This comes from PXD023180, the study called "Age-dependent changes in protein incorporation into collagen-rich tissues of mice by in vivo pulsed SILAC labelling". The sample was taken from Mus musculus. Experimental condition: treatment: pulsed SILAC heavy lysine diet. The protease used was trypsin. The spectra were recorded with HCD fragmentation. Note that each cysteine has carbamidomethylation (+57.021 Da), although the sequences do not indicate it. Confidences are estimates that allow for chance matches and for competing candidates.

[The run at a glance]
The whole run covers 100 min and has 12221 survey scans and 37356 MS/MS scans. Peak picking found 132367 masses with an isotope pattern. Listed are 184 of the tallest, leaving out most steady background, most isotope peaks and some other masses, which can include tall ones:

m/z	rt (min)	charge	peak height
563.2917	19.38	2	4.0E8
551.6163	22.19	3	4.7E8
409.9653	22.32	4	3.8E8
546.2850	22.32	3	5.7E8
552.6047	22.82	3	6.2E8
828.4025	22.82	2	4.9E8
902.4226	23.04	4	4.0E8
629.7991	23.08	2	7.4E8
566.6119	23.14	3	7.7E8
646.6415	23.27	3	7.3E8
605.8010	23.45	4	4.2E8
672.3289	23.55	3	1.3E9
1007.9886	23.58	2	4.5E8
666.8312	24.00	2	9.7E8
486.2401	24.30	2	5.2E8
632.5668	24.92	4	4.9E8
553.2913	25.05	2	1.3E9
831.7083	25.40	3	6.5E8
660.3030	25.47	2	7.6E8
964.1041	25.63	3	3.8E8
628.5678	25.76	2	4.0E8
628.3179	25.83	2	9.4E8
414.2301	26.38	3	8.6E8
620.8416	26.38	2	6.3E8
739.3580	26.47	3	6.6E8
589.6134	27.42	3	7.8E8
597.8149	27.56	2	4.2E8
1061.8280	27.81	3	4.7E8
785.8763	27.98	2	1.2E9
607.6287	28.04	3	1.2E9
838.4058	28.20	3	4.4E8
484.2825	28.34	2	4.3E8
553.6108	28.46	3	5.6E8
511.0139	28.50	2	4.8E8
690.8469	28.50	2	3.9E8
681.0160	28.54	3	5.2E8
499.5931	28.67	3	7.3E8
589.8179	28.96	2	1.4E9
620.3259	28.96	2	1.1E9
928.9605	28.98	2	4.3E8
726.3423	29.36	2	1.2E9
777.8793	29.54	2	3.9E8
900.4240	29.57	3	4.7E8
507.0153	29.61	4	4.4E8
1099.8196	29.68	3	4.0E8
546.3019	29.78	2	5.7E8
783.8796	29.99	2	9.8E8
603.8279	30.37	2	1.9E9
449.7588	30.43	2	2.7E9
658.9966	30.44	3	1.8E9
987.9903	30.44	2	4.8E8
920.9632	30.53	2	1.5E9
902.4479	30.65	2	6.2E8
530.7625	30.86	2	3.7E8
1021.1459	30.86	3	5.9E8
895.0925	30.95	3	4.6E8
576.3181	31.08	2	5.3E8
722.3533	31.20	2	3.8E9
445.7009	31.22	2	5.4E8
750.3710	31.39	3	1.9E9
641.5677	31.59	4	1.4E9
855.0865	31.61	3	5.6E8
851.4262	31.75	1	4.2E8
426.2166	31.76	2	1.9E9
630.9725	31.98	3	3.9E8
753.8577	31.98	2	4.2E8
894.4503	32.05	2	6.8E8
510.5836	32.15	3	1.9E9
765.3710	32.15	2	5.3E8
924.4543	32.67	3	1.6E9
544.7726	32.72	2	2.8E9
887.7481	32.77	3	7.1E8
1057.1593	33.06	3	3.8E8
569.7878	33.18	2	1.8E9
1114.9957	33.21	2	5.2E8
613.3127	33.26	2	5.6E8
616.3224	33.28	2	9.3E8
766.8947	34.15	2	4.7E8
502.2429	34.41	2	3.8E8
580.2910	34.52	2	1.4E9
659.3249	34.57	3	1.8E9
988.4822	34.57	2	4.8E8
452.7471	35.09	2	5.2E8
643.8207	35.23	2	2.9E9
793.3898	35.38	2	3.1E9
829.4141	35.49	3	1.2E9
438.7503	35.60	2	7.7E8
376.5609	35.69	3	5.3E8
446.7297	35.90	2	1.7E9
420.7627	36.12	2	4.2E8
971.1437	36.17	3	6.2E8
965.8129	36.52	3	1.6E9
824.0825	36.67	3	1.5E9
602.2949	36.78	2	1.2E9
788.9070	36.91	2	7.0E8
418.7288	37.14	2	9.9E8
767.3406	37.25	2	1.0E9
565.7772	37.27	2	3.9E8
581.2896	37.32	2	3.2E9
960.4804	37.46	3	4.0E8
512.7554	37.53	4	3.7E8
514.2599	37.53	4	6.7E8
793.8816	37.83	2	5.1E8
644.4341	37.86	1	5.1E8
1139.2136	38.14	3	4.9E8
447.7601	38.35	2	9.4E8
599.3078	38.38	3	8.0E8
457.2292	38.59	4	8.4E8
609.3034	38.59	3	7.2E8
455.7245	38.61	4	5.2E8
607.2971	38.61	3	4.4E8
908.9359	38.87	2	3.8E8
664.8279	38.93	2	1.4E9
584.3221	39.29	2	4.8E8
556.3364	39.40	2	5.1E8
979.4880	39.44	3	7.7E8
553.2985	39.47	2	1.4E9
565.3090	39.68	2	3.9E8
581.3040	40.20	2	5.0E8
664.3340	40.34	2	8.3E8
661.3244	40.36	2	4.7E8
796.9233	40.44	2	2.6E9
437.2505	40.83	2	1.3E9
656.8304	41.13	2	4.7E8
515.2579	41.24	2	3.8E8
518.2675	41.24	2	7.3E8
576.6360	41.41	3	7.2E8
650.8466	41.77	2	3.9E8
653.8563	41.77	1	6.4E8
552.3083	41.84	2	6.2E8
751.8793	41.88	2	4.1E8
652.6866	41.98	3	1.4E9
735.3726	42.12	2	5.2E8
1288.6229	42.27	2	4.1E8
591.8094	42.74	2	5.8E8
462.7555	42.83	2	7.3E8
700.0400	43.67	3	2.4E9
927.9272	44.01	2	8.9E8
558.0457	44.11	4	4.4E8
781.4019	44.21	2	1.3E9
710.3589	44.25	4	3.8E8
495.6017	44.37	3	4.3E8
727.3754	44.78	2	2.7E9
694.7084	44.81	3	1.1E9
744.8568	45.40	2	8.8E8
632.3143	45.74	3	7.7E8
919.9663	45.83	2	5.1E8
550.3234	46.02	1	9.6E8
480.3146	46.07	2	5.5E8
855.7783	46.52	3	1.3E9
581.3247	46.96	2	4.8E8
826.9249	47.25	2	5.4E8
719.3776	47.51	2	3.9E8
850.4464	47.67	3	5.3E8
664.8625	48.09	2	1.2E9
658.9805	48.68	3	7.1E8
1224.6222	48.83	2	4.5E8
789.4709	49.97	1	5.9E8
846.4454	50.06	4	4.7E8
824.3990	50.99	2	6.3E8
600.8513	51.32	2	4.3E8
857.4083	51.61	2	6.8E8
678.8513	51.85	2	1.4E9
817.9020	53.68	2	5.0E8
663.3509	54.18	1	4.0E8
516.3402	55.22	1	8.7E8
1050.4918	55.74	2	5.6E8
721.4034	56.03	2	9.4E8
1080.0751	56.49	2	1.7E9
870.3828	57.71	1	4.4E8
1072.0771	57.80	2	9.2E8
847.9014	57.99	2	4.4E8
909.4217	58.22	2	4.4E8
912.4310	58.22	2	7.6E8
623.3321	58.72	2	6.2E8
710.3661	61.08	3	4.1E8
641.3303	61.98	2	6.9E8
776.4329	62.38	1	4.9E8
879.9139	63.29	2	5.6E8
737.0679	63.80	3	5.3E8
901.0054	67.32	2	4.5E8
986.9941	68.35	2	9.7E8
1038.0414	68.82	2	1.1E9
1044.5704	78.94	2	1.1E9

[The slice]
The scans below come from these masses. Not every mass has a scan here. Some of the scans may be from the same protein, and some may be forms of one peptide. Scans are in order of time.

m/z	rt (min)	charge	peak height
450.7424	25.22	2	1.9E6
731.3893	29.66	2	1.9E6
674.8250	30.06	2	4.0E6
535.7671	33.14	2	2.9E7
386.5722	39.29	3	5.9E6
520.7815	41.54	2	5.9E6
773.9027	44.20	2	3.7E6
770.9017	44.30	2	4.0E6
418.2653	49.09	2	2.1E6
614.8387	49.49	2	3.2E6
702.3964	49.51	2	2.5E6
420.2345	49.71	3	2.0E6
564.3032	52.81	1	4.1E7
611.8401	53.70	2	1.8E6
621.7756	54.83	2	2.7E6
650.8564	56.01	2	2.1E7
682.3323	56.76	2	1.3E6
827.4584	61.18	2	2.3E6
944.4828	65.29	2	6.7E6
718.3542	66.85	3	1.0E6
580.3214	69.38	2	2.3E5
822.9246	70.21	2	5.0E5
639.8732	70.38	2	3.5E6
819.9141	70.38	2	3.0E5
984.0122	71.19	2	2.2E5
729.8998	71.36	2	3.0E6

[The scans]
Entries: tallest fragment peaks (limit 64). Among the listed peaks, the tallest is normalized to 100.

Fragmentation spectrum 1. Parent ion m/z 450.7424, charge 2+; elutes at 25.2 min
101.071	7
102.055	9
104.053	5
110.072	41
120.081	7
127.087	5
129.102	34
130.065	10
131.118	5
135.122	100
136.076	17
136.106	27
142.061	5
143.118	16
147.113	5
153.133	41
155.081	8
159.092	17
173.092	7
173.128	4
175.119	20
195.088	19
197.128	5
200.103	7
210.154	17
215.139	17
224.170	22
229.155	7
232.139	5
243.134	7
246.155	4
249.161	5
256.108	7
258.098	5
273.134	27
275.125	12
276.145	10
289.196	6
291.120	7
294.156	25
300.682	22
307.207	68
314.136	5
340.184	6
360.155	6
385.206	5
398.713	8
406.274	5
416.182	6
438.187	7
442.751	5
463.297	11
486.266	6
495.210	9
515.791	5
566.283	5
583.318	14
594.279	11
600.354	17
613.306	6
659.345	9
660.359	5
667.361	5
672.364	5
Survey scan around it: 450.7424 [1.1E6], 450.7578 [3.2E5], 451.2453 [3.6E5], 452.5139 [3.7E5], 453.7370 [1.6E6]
Fragment ions: 153.13 y(1) | 210.15 y(2) | 307.21 y(3) | 406.27 y(4) | 463.30 y(5) | 600.35 y(6) | 300.68 y(6)++ | 438.19 b(3) | 495.21 b(4) | 594.28 b(5) | 135.12 y(1)-H2O | 136.11 y(1)-NH3 | 289.20 y(3)-H2O | 385.21 y(7)-NH3++ | 273.13 a(2) | 566.28 a(5) | 294.16 internal-HGV | 110.07 imm H | 159.09 imm W
Possible peptides:
- NWHGVPGK[+6.0201], almost certain
From: Vitronectin (Vtn, P29788) (or a close relative)

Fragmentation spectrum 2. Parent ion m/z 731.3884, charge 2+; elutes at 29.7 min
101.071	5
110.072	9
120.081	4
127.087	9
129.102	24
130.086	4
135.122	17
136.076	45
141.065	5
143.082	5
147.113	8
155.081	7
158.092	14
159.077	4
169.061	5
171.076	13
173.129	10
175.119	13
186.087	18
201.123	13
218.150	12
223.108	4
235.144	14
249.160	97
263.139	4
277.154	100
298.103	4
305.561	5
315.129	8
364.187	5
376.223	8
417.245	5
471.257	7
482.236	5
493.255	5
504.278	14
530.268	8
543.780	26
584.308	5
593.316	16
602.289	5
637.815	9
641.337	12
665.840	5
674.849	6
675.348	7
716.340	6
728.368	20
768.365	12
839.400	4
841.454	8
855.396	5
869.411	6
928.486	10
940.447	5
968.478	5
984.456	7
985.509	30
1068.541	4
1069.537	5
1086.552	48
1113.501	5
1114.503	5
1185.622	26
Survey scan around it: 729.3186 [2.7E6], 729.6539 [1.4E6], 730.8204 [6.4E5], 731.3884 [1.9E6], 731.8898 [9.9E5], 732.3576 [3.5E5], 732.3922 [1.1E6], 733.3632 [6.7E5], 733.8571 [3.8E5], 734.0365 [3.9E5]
Fragment ions: 147.11 y(1) | 218.15 y(2) | 417.25 y(4) | 504.28 y(5) | 641.34 y(6) | 728.37 y(7) | 841.45 y(8) | 928.49 y(9) | 985.51 y(10) | 493.26 y(10)++ | 1086.55 y(11) | 543.78 y(11)++ | 1185.62 y(12) | 593.32 y(12)++ | 674.85 y(13)++ | 277.15 b(2) | 376.22 b(3) | 129.10 y(1)-H2O | 130.09 y(1)-NH3 | 201.12 y(2)-NH3 | 968.48 y(10)-NH3 | 1068.54 y(11)-H2O | 1069.54 y(11)-NH3 | 584.31 y(12)-H2O++ | 665.84 y(13)-H2O++ | 249.16 a(2) | 141.07 internal-TG-H2O | 159.08 internal-TG | 235.14 internal-YV-CO | 263.14 internal-YV | 364.19 internal-YVT | 101.07 imm Q | 110.07 imm H | 136.08 imm Y | 675.35 y(13)++ 13C
Possible peptides:
- IYVTGSLSHSAQAK, almost certain
From: Vitronectin (Vtn, P29788)

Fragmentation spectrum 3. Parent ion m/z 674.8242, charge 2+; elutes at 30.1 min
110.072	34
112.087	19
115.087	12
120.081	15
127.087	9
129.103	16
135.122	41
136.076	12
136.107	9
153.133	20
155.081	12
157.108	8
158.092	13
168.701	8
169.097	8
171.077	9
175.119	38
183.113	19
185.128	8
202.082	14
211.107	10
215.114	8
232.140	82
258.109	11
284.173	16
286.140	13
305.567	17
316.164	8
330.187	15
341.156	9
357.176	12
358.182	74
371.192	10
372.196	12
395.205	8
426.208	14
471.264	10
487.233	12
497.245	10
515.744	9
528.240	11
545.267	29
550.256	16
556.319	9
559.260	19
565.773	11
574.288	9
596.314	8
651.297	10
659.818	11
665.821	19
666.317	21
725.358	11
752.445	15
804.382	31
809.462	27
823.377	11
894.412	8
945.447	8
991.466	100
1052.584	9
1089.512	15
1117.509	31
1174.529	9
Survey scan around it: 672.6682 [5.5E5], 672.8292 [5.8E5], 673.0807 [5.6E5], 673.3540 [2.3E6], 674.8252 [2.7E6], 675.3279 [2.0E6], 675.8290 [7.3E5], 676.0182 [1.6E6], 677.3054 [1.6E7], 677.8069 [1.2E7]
Fragment ions: 175.12 y(1) | 232.14 y(2) | 545.27 y(5) | 823.38 y(7) | 894.41 y(8) | 991.47 y(9) | 574.29 y(10)++ | 202.08 b(2) | 358.18 b(3) | 804.38 b(7) | 1117.51 b(10) | 559.26 b(10)++ | 1174.53 b(11) | 157.11 y(1)-H2O | 158.09 y(1)-NH3 | 215.11 y(2)-NH3 | 528.24 y(5)-NH3 | 487.23 y(9)-H2O++ | 565.77 y(10)-NH3++ | 341.16 b(3)-NH3 | 550.26 b(10)-H2O++ | 330.19 a(3) | 1089.51 a(10) | 665.82 precursor-H2O++ | 666.32 precursor-NH3++ | 169.10 internal-PA | 316.16 internal-PAF | 112.09 imm R-NH3 | 120.08 imm F
Possible peptides:
- SNRPAFMPSEGR, almost certain
From: Alpha-actinin-1 (Actn1, Q7TPR4) (or a close relative)

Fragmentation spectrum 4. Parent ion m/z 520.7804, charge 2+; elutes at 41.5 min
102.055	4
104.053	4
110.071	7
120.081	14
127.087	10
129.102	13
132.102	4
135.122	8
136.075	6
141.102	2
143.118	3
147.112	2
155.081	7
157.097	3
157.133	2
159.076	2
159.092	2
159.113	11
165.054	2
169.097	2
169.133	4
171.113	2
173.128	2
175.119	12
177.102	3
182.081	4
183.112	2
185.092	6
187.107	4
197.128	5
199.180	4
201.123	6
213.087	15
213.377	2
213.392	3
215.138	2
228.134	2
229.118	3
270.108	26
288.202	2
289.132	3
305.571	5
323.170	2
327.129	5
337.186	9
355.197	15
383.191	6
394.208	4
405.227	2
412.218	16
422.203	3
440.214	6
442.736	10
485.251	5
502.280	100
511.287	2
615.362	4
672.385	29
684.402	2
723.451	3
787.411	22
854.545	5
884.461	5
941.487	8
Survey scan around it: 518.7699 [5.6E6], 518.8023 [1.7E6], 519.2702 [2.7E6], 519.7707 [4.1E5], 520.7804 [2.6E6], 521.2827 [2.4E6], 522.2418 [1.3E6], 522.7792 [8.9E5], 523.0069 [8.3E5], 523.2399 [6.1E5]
Fragment ions: 175.12 y(1) | 405.23 y(3) | 502.28 y(4) | 615.36 y(5) | 672.39 y(6) | 787.41 y(7) | 394.21 y(7)++ | 884.46 y(8) | 442.74 y(8)++ | 941.49 y(9) | 157.10 b(2) | 289.13 y(2)-NH3 | 485.25 y(4)-NH3 | 129.10 a(2) | 127.09 internal-GP-CO | 143.12 internal-GI-CO | 155.08 internal-GP | 169.13 internal-PV-CO | 171.11 internal-GI | 185.09 internal-PD-CO | 197.13 internal-PV | 213.09 internal-PD | 270.11 internal-GPD | 327.13 internal-GPDG | 383.19 internal-PDGI | 104.05 imm M
Possible peptides:
- VGPDGIPVMR, almost certain
From: Glutathione peroxidase 3 (Gpx3, P46412) (or a close relative)

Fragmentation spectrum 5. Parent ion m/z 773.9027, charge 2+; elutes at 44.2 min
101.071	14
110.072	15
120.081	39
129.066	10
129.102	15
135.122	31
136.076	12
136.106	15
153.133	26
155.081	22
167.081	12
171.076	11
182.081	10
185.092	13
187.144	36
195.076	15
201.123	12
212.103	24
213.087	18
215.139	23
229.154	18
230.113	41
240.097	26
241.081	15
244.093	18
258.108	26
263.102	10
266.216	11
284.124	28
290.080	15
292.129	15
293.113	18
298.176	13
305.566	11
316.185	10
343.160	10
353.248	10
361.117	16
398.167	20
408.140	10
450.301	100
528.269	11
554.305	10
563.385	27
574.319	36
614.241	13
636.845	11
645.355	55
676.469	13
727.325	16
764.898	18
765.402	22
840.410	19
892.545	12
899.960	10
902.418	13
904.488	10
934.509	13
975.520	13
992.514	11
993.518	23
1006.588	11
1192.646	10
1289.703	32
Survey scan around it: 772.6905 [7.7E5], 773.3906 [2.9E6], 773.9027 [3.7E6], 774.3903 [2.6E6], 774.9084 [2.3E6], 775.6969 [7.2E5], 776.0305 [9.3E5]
Fragment ions: 153.13 y(1) | 266.22 y(2) | 353.25 y(3) | 450.30 y(4) | 563.39 y(5) | 676.47 y(6) | 892.55 y(8) | 1006.59 y(9) | 1192.65 y(11) | 1289.70 y(12) | 645.36 y(12)++ | 258.11 b(2) | 135.12 y(1)-H2O | 136.11 y(1)-NH3 | 636.85 y(12)-NH3++ | 240.10 b(2)-H2O | 241.08 b(2)-NH3 | 101.07 a(1) | 230.11 a(2) | 764.90 precursor-H2O++ | 155.08 internal-PG | 167.08 internal-PS-H2O | 185.09 internal-PS | 201.12 internal-SL | 244.09 internal-EN | 284.12 internal-EPG | 298.18 internal-LPS | 398.17 internal-PGEN | 614.24 internal-PGENSE | 765.40 precursor-H2O++ 13C
Possible peptides:
- QEPGENSEILPSLK[+6.0201], almost certain
From: Glutathione peroxidase 3 (Gpx3, P46412)

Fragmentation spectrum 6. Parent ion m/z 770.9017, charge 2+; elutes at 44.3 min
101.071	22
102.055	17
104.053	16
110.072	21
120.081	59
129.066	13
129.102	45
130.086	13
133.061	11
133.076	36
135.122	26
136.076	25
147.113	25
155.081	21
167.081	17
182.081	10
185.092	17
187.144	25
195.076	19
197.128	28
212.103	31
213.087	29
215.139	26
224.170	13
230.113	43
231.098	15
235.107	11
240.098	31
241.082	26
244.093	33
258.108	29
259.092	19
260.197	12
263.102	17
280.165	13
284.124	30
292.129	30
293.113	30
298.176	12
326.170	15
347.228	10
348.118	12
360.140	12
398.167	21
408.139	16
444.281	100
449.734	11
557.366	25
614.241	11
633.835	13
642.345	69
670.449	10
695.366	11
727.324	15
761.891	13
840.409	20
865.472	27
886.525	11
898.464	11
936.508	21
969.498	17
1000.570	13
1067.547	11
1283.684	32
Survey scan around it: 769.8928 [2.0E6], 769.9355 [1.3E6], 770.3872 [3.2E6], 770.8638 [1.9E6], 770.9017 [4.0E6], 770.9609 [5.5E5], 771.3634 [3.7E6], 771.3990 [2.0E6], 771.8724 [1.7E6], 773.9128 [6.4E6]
Relative to scan 5, this peptide measures about 6.00 Da lighter. Recurring here: scan 5's b(2). Moved by the same mass, divided by the ion's charge: that scan's y(8) to 886.53, y(9) to 1000.57, y(12) to 1283.68, y(12)++ to 642.35.
Fragment ions: 147.11 y(1) | 260.20 y(2) | 347.23 y(3) | 444.28 y(4) | 557.37 y(5) | 670.45 y(6) | 886.53 y(8) | 1000.57 y(9) | 1283.68 y(12) | 642.35 y(12)++ | 258.11 b(2) | 129.10 y(1)-H2O | 130.09 y(1)-NH3 | 633.84 y(12)-NH3++ | 240.10 b(2)-H2O | 241.08 b(2)-NH3 | 101.07 a(1) | 230.11 a(2) | 761.89 precursor-H2O++ | 280.17 internal-LPS-H2O | 284.12 internal-EPG | 298.18 internal-LPS | 398.17 internal-PGEN | 614.24 internal-PGENSE | 102.06 imm E
Possible peptides:
- QEPGENSEILPSLK, highly likely
From: Glutathione peroxidase 3 (Gpx3, P46412)

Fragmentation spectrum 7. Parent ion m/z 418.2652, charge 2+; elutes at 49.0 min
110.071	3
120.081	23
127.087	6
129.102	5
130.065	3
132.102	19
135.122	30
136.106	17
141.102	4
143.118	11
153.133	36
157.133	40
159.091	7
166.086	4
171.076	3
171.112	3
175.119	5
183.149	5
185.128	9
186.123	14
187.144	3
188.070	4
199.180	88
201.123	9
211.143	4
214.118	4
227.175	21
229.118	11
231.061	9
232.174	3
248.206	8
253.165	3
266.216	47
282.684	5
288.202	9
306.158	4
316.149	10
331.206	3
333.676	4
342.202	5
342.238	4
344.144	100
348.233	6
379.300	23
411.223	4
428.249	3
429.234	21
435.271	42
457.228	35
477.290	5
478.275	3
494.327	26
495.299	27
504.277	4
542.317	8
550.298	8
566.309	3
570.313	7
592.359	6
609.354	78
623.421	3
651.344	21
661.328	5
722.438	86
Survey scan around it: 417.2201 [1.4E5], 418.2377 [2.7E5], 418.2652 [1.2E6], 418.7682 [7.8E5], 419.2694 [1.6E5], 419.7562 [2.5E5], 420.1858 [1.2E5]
Fragment ions: 132.10 y(1) | 266.22 y(2) | 379.30 y(3) | 494.33 y(4) | 609.35 y(5) | 722.44 y(6) | 227.18 b(2) | 342.20 b(3) | 457.23 b(4) | 570.31 b(5) | 248.21 y(2)-H2O | 199.18 a(2) | 429.23 a(4) | 542.32 a(5) | 201.12 internal-LD-CO | 229.12 internal-LD | 231.06 internal-DD | 344.14 internal-LDD
Possible peptides:
- LLDDIK[+6.0201]L, about even
- LLDDK[+6.0201]IL, less likely
- ILDDK[+6.0201]LI, less likely

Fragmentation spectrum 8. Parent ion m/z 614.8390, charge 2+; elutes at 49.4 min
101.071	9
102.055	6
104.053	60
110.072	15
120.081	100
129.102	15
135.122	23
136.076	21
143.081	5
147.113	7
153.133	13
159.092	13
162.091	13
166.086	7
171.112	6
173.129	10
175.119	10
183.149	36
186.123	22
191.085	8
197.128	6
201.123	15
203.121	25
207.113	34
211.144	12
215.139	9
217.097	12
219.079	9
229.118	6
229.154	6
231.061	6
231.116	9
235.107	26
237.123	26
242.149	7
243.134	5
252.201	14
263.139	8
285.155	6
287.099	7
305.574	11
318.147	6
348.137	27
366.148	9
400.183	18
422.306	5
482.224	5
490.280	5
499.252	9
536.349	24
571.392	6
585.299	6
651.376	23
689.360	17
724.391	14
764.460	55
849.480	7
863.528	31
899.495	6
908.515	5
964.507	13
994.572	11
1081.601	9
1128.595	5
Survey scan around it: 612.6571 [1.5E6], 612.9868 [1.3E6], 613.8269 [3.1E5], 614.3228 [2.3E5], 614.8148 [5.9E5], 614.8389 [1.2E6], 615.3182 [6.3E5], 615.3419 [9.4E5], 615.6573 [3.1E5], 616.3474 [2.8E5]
Fragment ions: 153.13 y(1) | 252.20 y(2) | 422.31 y(4) | 536.35 y(5) | 651.38 y(6) | 764.46 y(7) | 863.53 y(8) | 994.57 y(9) | 1081.60 y(10) | 235.11 b(2) | 366.15 b(3) | 135.12 y(1)-H2O | 217.10 b(2)-H2O | 348.14 b(3)-H2O | 207.11 a(2) | 171.11 internal-GI | 191.09 internal-SM-CO | 201.12 internal-ID-CO | 203.12 internal-MV-CO | 219.08 internal-SM | 229.12 internal-ID | 231.12 internal-MV | 285.16 internal-NGI | 287.10 internal-DNG | 318.15 internal-SMV | 400.18 internal-IDNG | 104.05 imm M | 120.08 imm F
Possible peptides:
- FSMVIDNGIVK[+6.0201], almost certain
From: Peroxiredoxin-5, mitochondrial (Prdx5, P99029)

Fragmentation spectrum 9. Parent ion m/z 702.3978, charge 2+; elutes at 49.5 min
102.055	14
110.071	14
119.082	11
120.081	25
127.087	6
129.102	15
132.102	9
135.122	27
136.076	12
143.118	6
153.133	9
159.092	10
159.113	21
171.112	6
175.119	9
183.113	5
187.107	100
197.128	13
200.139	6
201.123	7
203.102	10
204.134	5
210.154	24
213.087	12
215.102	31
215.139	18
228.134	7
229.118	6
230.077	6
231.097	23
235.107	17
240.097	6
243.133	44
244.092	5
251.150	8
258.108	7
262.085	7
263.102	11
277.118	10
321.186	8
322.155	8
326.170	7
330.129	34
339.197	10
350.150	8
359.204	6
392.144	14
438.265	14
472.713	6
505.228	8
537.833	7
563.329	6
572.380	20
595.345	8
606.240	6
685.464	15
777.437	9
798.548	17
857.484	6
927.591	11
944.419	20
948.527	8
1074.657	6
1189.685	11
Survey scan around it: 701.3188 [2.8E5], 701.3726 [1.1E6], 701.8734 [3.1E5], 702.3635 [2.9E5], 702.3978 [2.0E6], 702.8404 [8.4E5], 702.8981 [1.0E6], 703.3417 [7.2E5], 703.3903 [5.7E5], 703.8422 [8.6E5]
Fragment ions: 153.13 y(1) | 210.15 y(2) | 339.20 y(3) | 438.27 y(4) | 572.38 y(5) | 685.46 y(6) | 798.55 y(7) | 927.59 y(8) | 1074.66 y(9) | 537.83 y(9)++ | 1189.69 y(10) | 595.35 y(10)++ | 215.10 b(2) | 330.13 b(3) | 606.24 b(5) | 135.12 y(1)-H2O | 321.19 y(3)-H2O | 187.11 a(2) | 201.12 internal-VE-CO | 215.14 internal-EL-CO | 229.12 internal-VE | 235.11 internal-DF-CO | 243.13 internal-EL | 263.10 internal-DF | 277.12 internal-FE | 392.14 internal-DFE | 505.23 internal-DFEL | 102.06 imm E | 120.08 imm F
Possible peptides:
- DVDFELIK[+6.0201]VEGK[+6.0201], almost certain
From: T-complex protein 1 subunit epsilon (Cct5, P80316)

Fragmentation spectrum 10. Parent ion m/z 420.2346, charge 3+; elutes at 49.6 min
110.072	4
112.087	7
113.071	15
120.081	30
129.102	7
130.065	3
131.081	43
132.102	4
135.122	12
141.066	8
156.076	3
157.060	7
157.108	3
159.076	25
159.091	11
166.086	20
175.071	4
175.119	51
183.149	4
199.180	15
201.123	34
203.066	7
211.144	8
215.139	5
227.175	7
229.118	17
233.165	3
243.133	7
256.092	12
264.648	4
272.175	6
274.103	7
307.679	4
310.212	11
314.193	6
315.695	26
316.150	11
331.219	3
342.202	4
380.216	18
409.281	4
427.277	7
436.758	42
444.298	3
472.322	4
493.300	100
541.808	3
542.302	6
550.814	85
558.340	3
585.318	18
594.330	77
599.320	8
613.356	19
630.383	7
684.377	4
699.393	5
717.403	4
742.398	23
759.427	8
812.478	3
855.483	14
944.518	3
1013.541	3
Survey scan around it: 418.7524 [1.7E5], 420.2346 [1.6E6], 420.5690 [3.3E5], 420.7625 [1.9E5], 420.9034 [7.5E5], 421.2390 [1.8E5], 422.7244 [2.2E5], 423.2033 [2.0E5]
Fragment ions: 175.12 y(1) | 331.22 y(2) | 630.38 y(4) | 315.70 y(4)++ | 759.43 y(5) | 380.22 y(5)++ | 436.76 y(6)++ | 493.30 y(7)++ | 550.81 y(8)++ | 594.33 y(9)++ | 159.08 b(2) | 274.10 b(3) | 157.11 y(1)-H2O | 314.19 y(2)-NH3 | 427.28 y(3)-NH3 | 613.36 y(4)-NH3 | 742.40 y(5)-NH3 | 855.48 y(6)-NH3 | 541.81 y(8)-H2O++ | 542.30 y(8)-NH3++ | 141.07 b(2)-H2O | 256.09 b(3)-H2O | 131.08 a(2) | 175.07 internal-SD-CO | 199.18 internal-LL-CO | 201.12 internal-DL-CO | 203.07 internal-SD | 215.14 internal-LE-CO | 227.18 internal-LL | 229.12 internal-DL | 243.13 internal-LE | 316.15 internal-SDL | 342.20 internal-DLL | 585.32 internal-EWIR | 112.09 imm R-NH3 | 159.09 imm W
Possible peptides:
- ASDLLEWIRR, almost certain
From: Alpha-actinin-1 (Actn1, Q7TPR4) (or a close relative)

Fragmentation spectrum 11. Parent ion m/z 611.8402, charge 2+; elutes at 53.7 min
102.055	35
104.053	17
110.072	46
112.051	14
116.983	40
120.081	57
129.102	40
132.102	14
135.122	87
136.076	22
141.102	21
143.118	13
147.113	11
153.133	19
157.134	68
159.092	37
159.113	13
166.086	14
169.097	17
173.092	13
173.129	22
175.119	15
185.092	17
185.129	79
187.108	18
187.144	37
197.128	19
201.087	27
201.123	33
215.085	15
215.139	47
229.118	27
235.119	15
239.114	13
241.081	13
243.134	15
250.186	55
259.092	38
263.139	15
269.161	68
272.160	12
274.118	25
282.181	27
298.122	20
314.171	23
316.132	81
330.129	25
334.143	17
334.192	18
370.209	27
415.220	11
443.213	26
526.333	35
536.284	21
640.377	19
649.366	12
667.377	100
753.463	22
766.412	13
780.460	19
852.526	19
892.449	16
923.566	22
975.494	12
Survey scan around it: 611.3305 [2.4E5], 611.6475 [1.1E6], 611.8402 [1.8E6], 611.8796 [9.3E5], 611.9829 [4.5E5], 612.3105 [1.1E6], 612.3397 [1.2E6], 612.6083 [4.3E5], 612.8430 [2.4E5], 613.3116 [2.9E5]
Fragment ions: 132.10 y(1) | 269.16 y(2) | 370.21 y(3) | 667.38 y(6) | 334.19 y(6)++ | 780.46 y(7) | 185.13 b(2) | 314.17 b(3) | 443.21 b(4) | 649.37 y(6)-H2O | 157.13 a(2) | 415.22 a(4) | 330.13 internal-AEE | 536.28 internal-PSLTH | 102.06 imm E | 110.07 imm H
Possible peptides:
- LAEELPSLTHL, almost certain
From: Acidic leucine-rich nuclear phosphoprotein 32 family member B (Anp32b, Q9EST5)

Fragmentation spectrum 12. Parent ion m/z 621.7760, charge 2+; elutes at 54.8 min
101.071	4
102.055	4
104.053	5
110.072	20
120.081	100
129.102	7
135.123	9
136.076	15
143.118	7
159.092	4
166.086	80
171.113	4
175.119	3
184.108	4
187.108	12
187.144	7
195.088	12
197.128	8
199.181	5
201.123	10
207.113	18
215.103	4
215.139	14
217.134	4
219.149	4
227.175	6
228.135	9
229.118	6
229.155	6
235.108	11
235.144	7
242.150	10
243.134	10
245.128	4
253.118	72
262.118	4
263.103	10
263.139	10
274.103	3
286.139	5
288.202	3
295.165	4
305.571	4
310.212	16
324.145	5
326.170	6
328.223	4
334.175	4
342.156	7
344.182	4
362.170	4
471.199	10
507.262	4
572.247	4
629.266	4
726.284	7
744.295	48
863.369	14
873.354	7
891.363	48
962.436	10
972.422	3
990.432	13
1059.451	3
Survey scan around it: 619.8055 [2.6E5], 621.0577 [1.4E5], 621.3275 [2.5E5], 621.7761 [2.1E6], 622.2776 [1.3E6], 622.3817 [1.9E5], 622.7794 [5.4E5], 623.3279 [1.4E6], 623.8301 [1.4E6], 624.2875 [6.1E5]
Fragment ions: 166.09 y(1) | 253.12 y(2) | 195.09 b(2) | 342.16 b(3) | 471.20 b(4) | 572.25 b(5) | 629.27 b(6) | 744.30 b(7) | 891.36 b(8) | 990.43 b(9) | 235.11 y(2)-H2O | 334.18 y(3)-H2O | 324.15 b(3)-H2O | 726.28 b(7)-H2O | 873.35 b(8)-H2O | 972.42 b(9)-H2O | 1059.45 b(10)-H2O | 863.37 a(8) | 962.44 a(9) | 187.11 internal-VS | 263.10 internal-DF | 274.10 internal-TGD | 362.17 internal-DFV | 102.06 imm E | 110.07 imm H | 120.08 imm F
Possible peptides:
- HGFETGDFVSF, almost certain
From: Ubiquitin-like modifier-activating enzyme 1 (Uba1, Q02053)

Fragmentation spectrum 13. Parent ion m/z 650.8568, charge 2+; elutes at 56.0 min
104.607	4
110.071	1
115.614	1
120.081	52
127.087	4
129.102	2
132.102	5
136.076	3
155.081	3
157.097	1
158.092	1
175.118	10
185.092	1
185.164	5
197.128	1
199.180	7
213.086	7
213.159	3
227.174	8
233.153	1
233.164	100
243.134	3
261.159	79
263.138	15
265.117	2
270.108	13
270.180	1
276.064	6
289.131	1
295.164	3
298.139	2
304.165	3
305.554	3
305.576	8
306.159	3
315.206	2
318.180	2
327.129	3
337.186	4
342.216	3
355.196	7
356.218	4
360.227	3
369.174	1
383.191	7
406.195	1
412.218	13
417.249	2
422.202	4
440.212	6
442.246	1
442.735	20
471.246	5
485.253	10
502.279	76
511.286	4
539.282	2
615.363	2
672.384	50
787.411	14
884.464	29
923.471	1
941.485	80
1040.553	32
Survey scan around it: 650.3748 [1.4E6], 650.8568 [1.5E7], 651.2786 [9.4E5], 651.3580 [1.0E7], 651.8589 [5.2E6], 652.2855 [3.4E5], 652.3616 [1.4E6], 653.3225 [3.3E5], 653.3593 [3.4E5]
Against scan 4, the neutral mass is about 260.15 Da heavier. The peaks in common include scan 4's y(1), y(4), y(5), y(6), y(7), y(8), y(8)++ and y(9). Moved by the same mass: scan 4's b(2) to 417.25 (b(4) here).
Fragment ions: 175.12 y(1) | 306.16 y(2) | 502.28 y(4) | 615.36 y(5) | 672.38 y(6) | 787.41 y(7) | 884.46 y(8) | 442.74 y(8)++ | 941.49 y(9) | 471.25 y(9)++ | 1040.55 y(10) | 261.16 b(2) | 360.23 b(3) | 417.25 b(4) | 158.09 y(1)-NH3 | 289.13 y(2)-NH3 | 485.25 y(4)-NH3 | 923.47 y(9)-H2O | 342.22 b(3)-H2O | 233.16 a(2) | 127.09 internal-GP-CO | 129.10 internal-VG-CO | 155.08 internal-GP | 157.10 internal-VG | 185.09 internal-PD-CO | 185.16 internal-LV-CO | 197.13 internal-PV | 213.09 internal-PD | 213.16 internal-LV | 270.11 internal-GPD | 270.18 internal-LVG | 327.13 internal-GPDG | 369.17 internal-VGPD | 383.19 internal-PDGI | 120.08 imm F
Possible peptides:
- FLVGPDGIPVMR, almost certain
From: Glutathione peroxidase 3 (Gpx3, P46412) (or a close relative)

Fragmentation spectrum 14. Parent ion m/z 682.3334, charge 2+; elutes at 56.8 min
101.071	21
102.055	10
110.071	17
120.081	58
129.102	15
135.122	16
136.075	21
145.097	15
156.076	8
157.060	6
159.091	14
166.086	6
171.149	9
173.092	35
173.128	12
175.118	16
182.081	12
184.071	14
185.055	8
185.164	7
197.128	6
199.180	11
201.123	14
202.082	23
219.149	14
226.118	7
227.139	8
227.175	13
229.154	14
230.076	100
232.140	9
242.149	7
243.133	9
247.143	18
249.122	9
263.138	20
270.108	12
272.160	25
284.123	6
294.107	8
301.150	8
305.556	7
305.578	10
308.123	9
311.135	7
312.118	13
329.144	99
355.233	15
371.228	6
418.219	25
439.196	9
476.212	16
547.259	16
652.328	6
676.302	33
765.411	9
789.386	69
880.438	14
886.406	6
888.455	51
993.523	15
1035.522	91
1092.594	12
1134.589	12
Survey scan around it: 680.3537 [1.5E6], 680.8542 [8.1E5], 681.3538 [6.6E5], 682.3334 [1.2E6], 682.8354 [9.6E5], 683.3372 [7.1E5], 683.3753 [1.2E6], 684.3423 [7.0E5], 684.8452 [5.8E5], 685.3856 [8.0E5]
Fragment ions: 175.12 y(1) | 232.14 y(2) | 418.22 y(3) | 547.26 y(4) | 676.30 y(5) | 789.39 y(6) | 888.46 y(7) | 1035.52 y(8) | 1134.59 y(9) | 230.08 b(2) | 329.14 b(3) | 476.21 b(4) | 311.14 b(3)-H2O | 312.12 b(3)-NH3 | 202.08 a(2) | 301.15 a(3) | 219.15 internal-VF-CO | 243.13 internal-IE | 247.14 internal-VF | 102.06 imm E | 120.08 imm F | 159.09 imm W
Possible peptides:
- NDVFVIEEWGR, almost certain
From: Peroxiredoxin-5, mitochondrial (Prdx5, P99029)

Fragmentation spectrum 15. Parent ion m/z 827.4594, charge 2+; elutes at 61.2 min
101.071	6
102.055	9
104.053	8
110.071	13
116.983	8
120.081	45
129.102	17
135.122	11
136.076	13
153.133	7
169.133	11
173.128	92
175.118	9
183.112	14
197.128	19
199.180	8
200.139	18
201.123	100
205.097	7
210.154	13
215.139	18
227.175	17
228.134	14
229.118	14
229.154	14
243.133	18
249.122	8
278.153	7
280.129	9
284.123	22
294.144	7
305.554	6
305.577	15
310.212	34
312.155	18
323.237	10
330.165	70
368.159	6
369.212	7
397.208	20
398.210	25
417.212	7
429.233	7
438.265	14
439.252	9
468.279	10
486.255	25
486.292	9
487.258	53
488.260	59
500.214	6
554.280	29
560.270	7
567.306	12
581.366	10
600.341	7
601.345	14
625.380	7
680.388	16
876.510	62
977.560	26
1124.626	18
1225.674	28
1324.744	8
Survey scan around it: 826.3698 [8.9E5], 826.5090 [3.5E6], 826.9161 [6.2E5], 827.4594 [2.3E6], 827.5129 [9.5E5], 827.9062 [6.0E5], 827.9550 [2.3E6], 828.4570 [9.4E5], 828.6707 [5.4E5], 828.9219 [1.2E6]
Fragment ions: 153.13 y(1) | 210.15 y(2) | 323.24 y(3) | 438.27 y(4) | 567.31 y(5) | 680.39 y(6) | 876.51 y(8) | 977.56 y(9) | 1124.63 y(10) | 1225.67 y(11) | 1324.74 y(12) | 201.12 b(2) | 330.17 b(3) | 429.23 b(4) | 135.12 y(1)-H2O | 183.11 b(2)-H2O | 312.16 b(3)-H2O | 173.13 a(2) | 169.13 internal-PV-CO | 197.13 internal-PV | 215.14 internal-LE-CO | 229.12 internal-EV | 243.13 internal-LE | 249.12 internal-TF | 310.21 internal-PVI | 439.25 internal-PVIE | 554.28 internal-PVIED | 102.06 imm E | 120.08 imm F
Possible peptides:
- SLEVTFTPVIEDIGK[+6.0201], almost certain
From: Vascular cell adhesion protein 1 (Vcam1, P29533)

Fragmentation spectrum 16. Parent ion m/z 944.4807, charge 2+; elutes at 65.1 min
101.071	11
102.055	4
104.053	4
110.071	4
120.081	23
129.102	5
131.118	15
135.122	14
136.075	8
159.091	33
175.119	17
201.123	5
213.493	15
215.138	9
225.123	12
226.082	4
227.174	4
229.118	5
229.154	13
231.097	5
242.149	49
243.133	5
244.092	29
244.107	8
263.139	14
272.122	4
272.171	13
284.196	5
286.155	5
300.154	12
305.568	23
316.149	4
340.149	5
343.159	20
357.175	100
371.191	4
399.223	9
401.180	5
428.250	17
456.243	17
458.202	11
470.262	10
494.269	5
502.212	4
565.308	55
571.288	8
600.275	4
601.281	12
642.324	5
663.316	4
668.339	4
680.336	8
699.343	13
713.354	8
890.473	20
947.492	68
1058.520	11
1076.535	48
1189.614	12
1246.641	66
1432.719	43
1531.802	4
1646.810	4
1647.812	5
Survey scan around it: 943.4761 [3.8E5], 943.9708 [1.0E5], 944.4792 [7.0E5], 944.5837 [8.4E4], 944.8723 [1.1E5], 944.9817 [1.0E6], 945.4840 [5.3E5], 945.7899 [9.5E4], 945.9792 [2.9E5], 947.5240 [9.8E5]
Fragment ions: 175.12 y(1) | 494.27 y(4) | 565.31 y(5) | 680.34 y(6) | 890.47 y(8) | 947.49 y(9) | 1076.54 y(10) | 1189.61 y(11) | 1246.64 y(12) | 1432.72 y(13) | 1531.80 y(14) | 1646.81 y(15) | 242.15 b(2) | 357.18 b(3) | 456.24 b(4) | 642.32 b(5) | 699.34 b(6) | 663.32 y(6)-NH3 | 1058.52 y(10)-H2O | 225.12 b(2)-NH3 | 340.15 b(3)-NH3 | 428.25 a(4) | 201.12 internal-ID-CO | 215.14 internal-IE-CO | 229.12 internal-ID | 243.13 internal-IE | 244.09 internal-QD | 244.11 internal-WG | 286.16 internal-VW | 300.15 internal-GIE | 343.16 internal-QDV | 371.19 internal-IDAA | 401.18 internal-DVW | 458.20 internal-DVWG | 101.07 imm Q | 102.06 imm E | 120.08 imm F | 159.09 imm W | 1647.81 y(15) 13C
Possible peptides:
- IQDVWGIEGPIDAAFTR, almost certain
From: Vitronectin (Vtn, P29788)

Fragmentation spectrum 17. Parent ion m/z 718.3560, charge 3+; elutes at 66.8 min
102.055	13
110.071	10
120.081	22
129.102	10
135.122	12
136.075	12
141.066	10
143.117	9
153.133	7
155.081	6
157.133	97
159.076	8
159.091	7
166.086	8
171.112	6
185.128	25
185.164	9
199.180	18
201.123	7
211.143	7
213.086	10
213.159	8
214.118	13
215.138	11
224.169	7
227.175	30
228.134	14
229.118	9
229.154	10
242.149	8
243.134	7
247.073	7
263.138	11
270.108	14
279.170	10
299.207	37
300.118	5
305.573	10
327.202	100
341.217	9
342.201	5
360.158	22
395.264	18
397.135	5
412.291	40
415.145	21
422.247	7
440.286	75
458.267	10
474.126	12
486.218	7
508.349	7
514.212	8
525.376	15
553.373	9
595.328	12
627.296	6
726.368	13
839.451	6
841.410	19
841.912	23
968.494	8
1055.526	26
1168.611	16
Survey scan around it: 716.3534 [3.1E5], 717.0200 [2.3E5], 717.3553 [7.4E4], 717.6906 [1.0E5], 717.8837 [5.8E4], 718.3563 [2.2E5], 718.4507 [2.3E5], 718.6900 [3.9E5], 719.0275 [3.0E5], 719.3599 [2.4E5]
Fragment ions: 153.13 y(1) | 224.17 y(2) | 458.27 y(4) | 595.33 y(5) | 726.37 y(6) | 839.45 y(7) | 968.49 y(8) | 1055.53 y(9) | 1168.61 y(10) | 841.41 y(15)++ | 185.13 b(2) | 242.15 b(3) | 135.12 y(1)-H2O | 157.13 a(2) | 300.12 internal-PDS | 415.15 internal-PDSD | 514.21 internal-PDSDV | 627.30 internal-PDSDVL | 102.06 imm E | 110.07 imm H | 120.08 imm F | 841.91 y(15)++ 13C
Possible peptides:
- AIGTEPDSDVLSEIMHSFAK[+6.0201], almost certain
From: Importin-5 (Ipo5, Q8BKC5)

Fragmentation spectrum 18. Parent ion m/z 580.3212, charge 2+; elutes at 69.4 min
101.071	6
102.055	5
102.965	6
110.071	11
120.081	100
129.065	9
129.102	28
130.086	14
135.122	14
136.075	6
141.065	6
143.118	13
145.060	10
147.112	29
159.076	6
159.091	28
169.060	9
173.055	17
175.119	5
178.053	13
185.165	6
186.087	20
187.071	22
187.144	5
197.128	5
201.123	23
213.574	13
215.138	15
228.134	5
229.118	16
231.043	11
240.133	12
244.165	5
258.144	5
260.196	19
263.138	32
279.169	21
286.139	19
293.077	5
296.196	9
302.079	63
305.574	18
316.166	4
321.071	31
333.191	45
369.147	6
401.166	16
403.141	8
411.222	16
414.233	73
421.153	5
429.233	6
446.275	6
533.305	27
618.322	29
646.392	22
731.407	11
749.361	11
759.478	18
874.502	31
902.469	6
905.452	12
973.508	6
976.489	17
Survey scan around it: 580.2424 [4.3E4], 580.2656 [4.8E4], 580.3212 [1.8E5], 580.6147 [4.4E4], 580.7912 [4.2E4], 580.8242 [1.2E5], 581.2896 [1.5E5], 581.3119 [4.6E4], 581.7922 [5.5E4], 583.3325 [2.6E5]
Fragment ions: 147.11 y(1) | 333.19 y(2) | 446.28 y(3) | 533.31 y(4) | 646.39 y(5) | 759.48 y(6) | 874.50 y(7) | 173.06 b(2) | 286.14 b(3) | 401.17 b(4) | 129.10 y(1)-H2O | 130.09 y(1)-NH3 | 316.17 y(2)-NH3 | 145.06 a(2) | 258.14 a(3) | 429.23 internal-DLIS | 159.09 imm W
Possible peptides:
- DGLDLISIWK, almost certain
From: Alkaline phosphatase, tissue-nonspecific isozyme (Alpl, P09242)

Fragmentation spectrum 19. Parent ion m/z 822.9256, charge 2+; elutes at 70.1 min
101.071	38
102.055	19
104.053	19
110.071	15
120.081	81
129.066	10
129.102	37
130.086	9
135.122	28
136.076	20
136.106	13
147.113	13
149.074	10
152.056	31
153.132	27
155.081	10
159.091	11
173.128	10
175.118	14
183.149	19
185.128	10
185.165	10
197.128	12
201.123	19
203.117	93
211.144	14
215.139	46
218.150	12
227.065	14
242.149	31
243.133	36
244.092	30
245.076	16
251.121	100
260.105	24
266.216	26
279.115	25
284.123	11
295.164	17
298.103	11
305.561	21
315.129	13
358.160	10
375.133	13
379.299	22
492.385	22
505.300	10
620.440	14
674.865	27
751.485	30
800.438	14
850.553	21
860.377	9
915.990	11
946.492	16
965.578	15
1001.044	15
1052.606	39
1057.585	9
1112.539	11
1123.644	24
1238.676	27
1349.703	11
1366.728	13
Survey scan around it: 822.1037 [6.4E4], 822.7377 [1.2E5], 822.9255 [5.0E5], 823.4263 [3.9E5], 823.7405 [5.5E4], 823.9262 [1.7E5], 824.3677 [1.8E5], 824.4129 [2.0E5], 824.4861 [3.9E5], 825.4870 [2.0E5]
Fragment ions: 153.13 y(1) | 266.22 y(2) | 379.30 y(3) | 492.39 y(4) | 620.44 y(5) | 751.49 y(6) | 850.55 y(7) | 965.58 y(8) | 1052.61 y(9) | 1123.64 y(10) | 1238.68 y(11) | 1366.73 y(12) | 279.12 b(2) | 135.12 y(1)-H2O | 136.11 y(1)-NH3 | 1349.70 y(12)-NH3 | 674.87 y(12)-H2O++ | 251.12 a(2) | 315.13 internal-QDA | 375.13 internal-MQD | 101.07 imm Q | 104.05 imm M | 120.08 imm F
Possible peptides:
- FMQDASDVMQLLLK[+6.0201], almost certain
From: Importin-5 (Ipo5, Q8BKC5)

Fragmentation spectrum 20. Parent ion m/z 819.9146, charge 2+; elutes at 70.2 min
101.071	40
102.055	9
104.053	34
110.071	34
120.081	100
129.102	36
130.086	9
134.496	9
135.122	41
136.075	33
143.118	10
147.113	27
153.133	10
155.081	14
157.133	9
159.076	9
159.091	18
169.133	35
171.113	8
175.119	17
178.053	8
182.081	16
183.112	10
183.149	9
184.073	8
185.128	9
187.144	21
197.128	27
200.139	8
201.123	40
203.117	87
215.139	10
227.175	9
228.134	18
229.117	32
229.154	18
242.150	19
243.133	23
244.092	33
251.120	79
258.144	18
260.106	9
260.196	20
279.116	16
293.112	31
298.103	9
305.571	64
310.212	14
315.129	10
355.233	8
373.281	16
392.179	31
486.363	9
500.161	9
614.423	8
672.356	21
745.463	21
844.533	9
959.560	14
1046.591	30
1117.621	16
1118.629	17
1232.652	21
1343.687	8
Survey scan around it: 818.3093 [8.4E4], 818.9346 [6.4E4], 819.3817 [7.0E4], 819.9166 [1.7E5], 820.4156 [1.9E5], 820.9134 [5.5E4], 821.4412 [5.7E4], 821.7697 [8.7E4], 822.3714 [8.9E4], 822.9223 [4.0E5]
Relative to scan 19, the neutral mass is about 6.02 Da lighter. Shared peaks include scan 19's b(2). Moved by the same mass: scan 19's y(1) to 147.11, y(2) to 260.20, y(3) to 373.28, y(4) to 486.36, y(5) to 614.42.
Fragment ions: 147.11 y(1) | 260.20 y(2) | 373.28 y(3) | 486.36 y(4) | 614.42 y(5) | 745.46 y(6) | 844.53 y(7) | 959.56 y(8) | 1046.59 y(9) | 1117.62 y(10) | 1232.65 y(11) | 279.12 b(2) | 129.10 y(1)-H2O | 130.09 y(1)-NH3 | 1343.69 y(12)-NH3 | 251.12 a(2) | 315.13 internal-QDA | 355.23 internal-QLL | 101.07 imm Q | 104.05 imm M | 120.08 imm F | 1118.63 y(10) 13C
Possible peptides:
- FMQDASDVMQLLLK, almost certain
From: Importin-5 (Ipo5, Q8BKC5)

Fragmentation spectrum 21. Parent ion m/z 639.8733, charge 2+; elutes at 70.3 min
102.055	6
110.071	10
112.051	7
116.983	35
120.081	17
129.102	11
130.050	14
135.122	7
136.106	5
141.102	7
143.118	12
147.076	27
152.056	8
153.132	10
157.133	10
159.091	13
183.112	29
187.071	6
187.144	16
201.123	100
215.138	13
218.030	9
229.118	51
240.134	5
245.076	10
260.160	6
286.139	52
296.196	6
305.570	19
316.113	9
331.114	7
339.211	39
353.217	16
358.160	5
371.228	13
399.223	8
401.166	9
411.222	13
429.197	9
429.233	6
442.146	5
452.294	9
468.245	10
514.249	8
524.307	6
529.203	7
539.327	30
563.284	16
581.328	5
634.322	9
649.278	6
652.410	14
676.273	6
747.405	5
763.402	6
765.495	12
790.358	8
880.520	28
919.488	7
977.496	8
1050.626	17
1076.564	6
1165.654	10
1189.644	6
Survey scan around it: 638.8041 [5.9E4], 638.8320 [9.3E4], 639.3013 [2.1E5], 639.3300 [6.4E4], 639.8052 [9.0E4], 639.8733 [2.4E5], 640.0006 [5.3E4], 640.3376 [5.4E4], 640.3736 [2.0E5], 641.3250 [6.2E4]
Against scan 18, the neutral mass is about 119.10 Da heavier. Moved by the same mass: scan 18's y(2) to 452.29 (y(3) here), y(4) to 652.41 (y(5) here), y(5) to 765.50 (y(6) here).
Fragment ions: 153.13 y(1) | 339.21 y(2) | 452.29 y(3) | 539.33 y(4) | 652.41 y(5) | 765.50 y(6) | 880.52 y(7) | 1050.63 y(9) | 1165.65 y(10) | 229.12 b(2) | 286.14 b(3) | 399.22 b(4) | 514.25 b(5) | 135.12 y(1)-H2O | 136.11 y(1)-NH3 | 201.12 a(2) | 371.23 a(4) | 401.17 internal-DGLD | 429.23 internal-DLIS | 159.09 imm W
Possible peptides:
- LDGLDLISIWK[+6.0201], almost certain
From: Alkaline phosphatase, tissue-nonspecific isozyme (Alpl, P09242)

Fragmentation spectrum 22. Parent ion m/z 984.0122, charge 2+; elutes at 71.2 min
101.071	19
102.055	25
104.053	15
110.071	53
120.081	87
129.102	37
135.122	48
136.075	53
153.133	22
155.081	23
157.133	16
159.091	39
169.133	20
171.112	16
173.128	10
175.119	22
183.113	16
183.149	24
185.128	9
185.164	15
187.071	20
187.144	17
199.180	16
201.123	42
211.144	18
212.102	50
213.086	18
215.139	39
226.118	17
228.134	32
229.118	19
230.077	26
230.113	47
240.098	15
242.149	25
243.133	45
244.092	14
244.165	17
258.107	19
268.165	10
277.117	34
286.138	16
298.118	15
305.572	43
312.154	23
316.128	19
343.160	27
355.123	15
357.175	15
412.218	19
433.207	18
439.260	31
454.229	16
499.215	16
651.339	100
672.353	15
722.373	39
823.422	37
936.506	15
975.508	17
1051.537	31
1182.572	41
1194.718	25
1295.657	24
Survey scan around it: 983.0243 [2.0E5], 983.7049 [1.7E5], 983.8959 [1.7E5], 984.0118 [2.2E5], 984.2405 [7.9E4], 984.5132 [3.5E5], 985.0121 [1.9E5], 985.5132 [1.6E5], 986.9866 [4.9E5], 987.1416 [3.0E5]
Fragment ions: 153.13 y(1) | 439.26 y(4) | 651.34 y(6) | 722.37 y(7) | 823.42 y(8) | 936.51 y(9) | 1051.54 y(10) | 1182.57 y(11) | 1295.66 y(12) | 230.11 b(3) | 672.35 b(7) | 135.12 y(1)-H2O | 212.10 b(3)-H2O | 454.23 b(5)-H2O | 499.22 internal-PDSQA | 101.07 imm Q | 102.06 imm E | 104.05 imm M
Possible peptides:
- GTALESLIMDITAPDSQAK[+6.0201], almost certain
From: Microtubule-actin cross-linking factor 1, isoforms 1/2/3/4 (Macf1, Q9QXZ0)

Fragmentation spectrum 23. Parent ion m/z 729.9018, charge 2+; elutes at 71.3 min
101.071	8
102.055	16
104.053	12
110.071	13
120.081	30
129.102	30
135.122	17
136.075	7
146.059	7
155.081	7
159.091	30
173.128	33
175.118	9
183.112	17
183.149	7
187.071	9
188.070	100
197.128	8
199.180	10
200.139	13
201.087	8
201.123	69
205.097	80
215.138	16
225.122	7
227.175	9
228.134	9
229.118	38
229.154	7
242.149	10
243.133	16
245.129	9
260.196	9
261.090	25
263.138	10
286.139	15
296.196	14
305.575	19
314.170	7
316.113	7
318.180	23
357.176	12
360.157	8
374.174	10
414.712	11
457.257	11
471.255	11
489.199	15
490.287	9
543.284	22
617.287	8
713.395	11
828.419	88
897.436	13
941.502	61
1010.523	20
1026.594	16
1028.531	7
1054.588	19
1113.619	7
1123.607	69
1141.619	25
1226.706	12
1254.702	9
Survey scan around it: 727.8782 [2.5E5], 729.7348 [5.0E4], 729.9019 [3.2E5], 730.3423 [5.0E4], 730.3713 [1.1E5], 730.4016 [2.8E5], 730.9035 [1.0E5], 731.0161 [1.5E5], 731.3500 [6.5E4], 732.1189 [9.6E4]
Fragment ions: 205.10 y(1) | 318.18 y(2) | 543.28 b(5) | 713.40 b(7) | 828.42 b(8) | 414.71 b(8)++ | 941.50 b(9) | 471.26 b(9)++ | 1054.59 b(10) | 1141.62 b(11) | 1254.70 b(12) | 1123.61 b(11)-H2O | 1026.59 a(10) | 1113.62 a(11) | 1226.71 a(12) | 286.14 internal-LDG | 159.09 imm W
Possible peptides:
- GTRLDGLDLISIW, almost certain
From: Alkaline phosphatase, tissue-nonspecific isozyme (Alpl, P09242)

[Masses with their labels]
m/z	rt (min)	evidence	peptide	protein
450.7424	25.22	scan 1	NWHGVPGK[+6.0201]	Vtn (or a close relative)
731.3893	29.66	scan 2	IYVTGSLSHSAQAK	Vtn
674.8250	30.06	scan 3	SNRPAFMPSEGR	Actn1 (or a close relative)
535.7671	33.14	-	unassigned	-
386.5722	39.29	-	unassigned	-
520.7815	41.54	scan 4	VGPDGIPVMR	Gpx3 (or a close relative)
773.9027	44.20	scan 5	QEPGENSEILPSLK[+6.0201]	Gpx3
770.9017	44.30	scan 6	QEPGENSEILPSLK	Gpx3
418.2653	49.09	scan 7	LLDDIK[+6.0201]L (uncertain)	-
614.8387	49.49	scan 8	FSMVIDNGIVK[+6.0201]	Prdx5
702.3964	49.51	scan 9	DVDFELIK[+6.0201]VEGK[+6.0201]	Cct5
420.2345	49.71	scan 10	ASDLLEWIRR	Actn1 (or a close relative)
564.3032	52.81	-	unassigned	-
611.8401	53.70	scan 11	LAEELPSLTHL	Anp32b
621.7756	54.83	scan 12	HGFETGDFVSF	Uba1
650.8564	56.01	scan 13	FLVGPDGIPVMR	Gpx3 (or a close relative)
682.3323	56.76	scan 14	NDVFVIEEWGR	Prdx5
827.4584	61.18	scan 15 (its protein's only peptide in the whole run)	SLEVTFTPVIEDIGK[+6.0201]	Vcam1 (rests on one peptide)
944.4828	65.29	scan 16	IQDVWGIEGPIDAAFTR	Vtn
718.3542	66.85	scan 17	AIGTEPDSDVLSEIMHSFAK[+6.0201]	Ipo5
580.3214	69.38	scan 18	DGLDLISIWK	Alpl
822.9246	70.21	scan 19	FMQDASDVMQLLLK[+6.0201]	Ipo5
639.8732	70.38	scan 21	LDGLDLISIWK[+6.0201]	Alpl
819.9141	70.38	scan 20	FMQDASDVMQLLLK	Ipo5
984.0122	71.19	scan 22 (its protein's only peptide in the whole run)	GTALESLIMDITAPDSQAK[+6.0201]	Macf1 (rests on one peptide)
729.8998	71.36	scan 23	GTRLDGLDLISIW	Alpl

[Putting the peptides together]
- Scans 1, 2 and 16: 3 peptides of Vitronectin (Vtn, P29788). These scans cover residues 195-211, 337-344 and 353-366 of its 478 residues. 1 of the peptides could also come from a close relative.
- Scans 3 and 10: 2 peptides of Alpha-actinin-1 (Actn1, Q7TPR4). These scans cover residues 283-292 and 348-359 of its 892 residues. Each could also come from a close relative.
- Scans 4, 5, 6 and 13: 3 peptides of Glutathione peroxidase 3 (Gpx3, P46412). These scans cover residues 107-120 and 186-197 of its 226 residues. 2 of the peptides could also come from a close relative.
- Scans 8 and 14: 2 peptides of Peroxiredoxin-5, mitochondrial (Prdx5, P99029). These scans cover residues 125-135 and 177-187 of its 210 residues.
- Scans 17, 19 and 20: 2 peptides of Importin-5 (Ipo5, Q8BKC5). These scans cover residues 573-586 and 756-775 of its 1097 residues.
- Scans 18, 21 and 23: 3 peptides of Alkaline phosphatase, tissue-nonspecific isozyme (Alpl, P09242). These scans cover residues 244-257 of its 524 residues.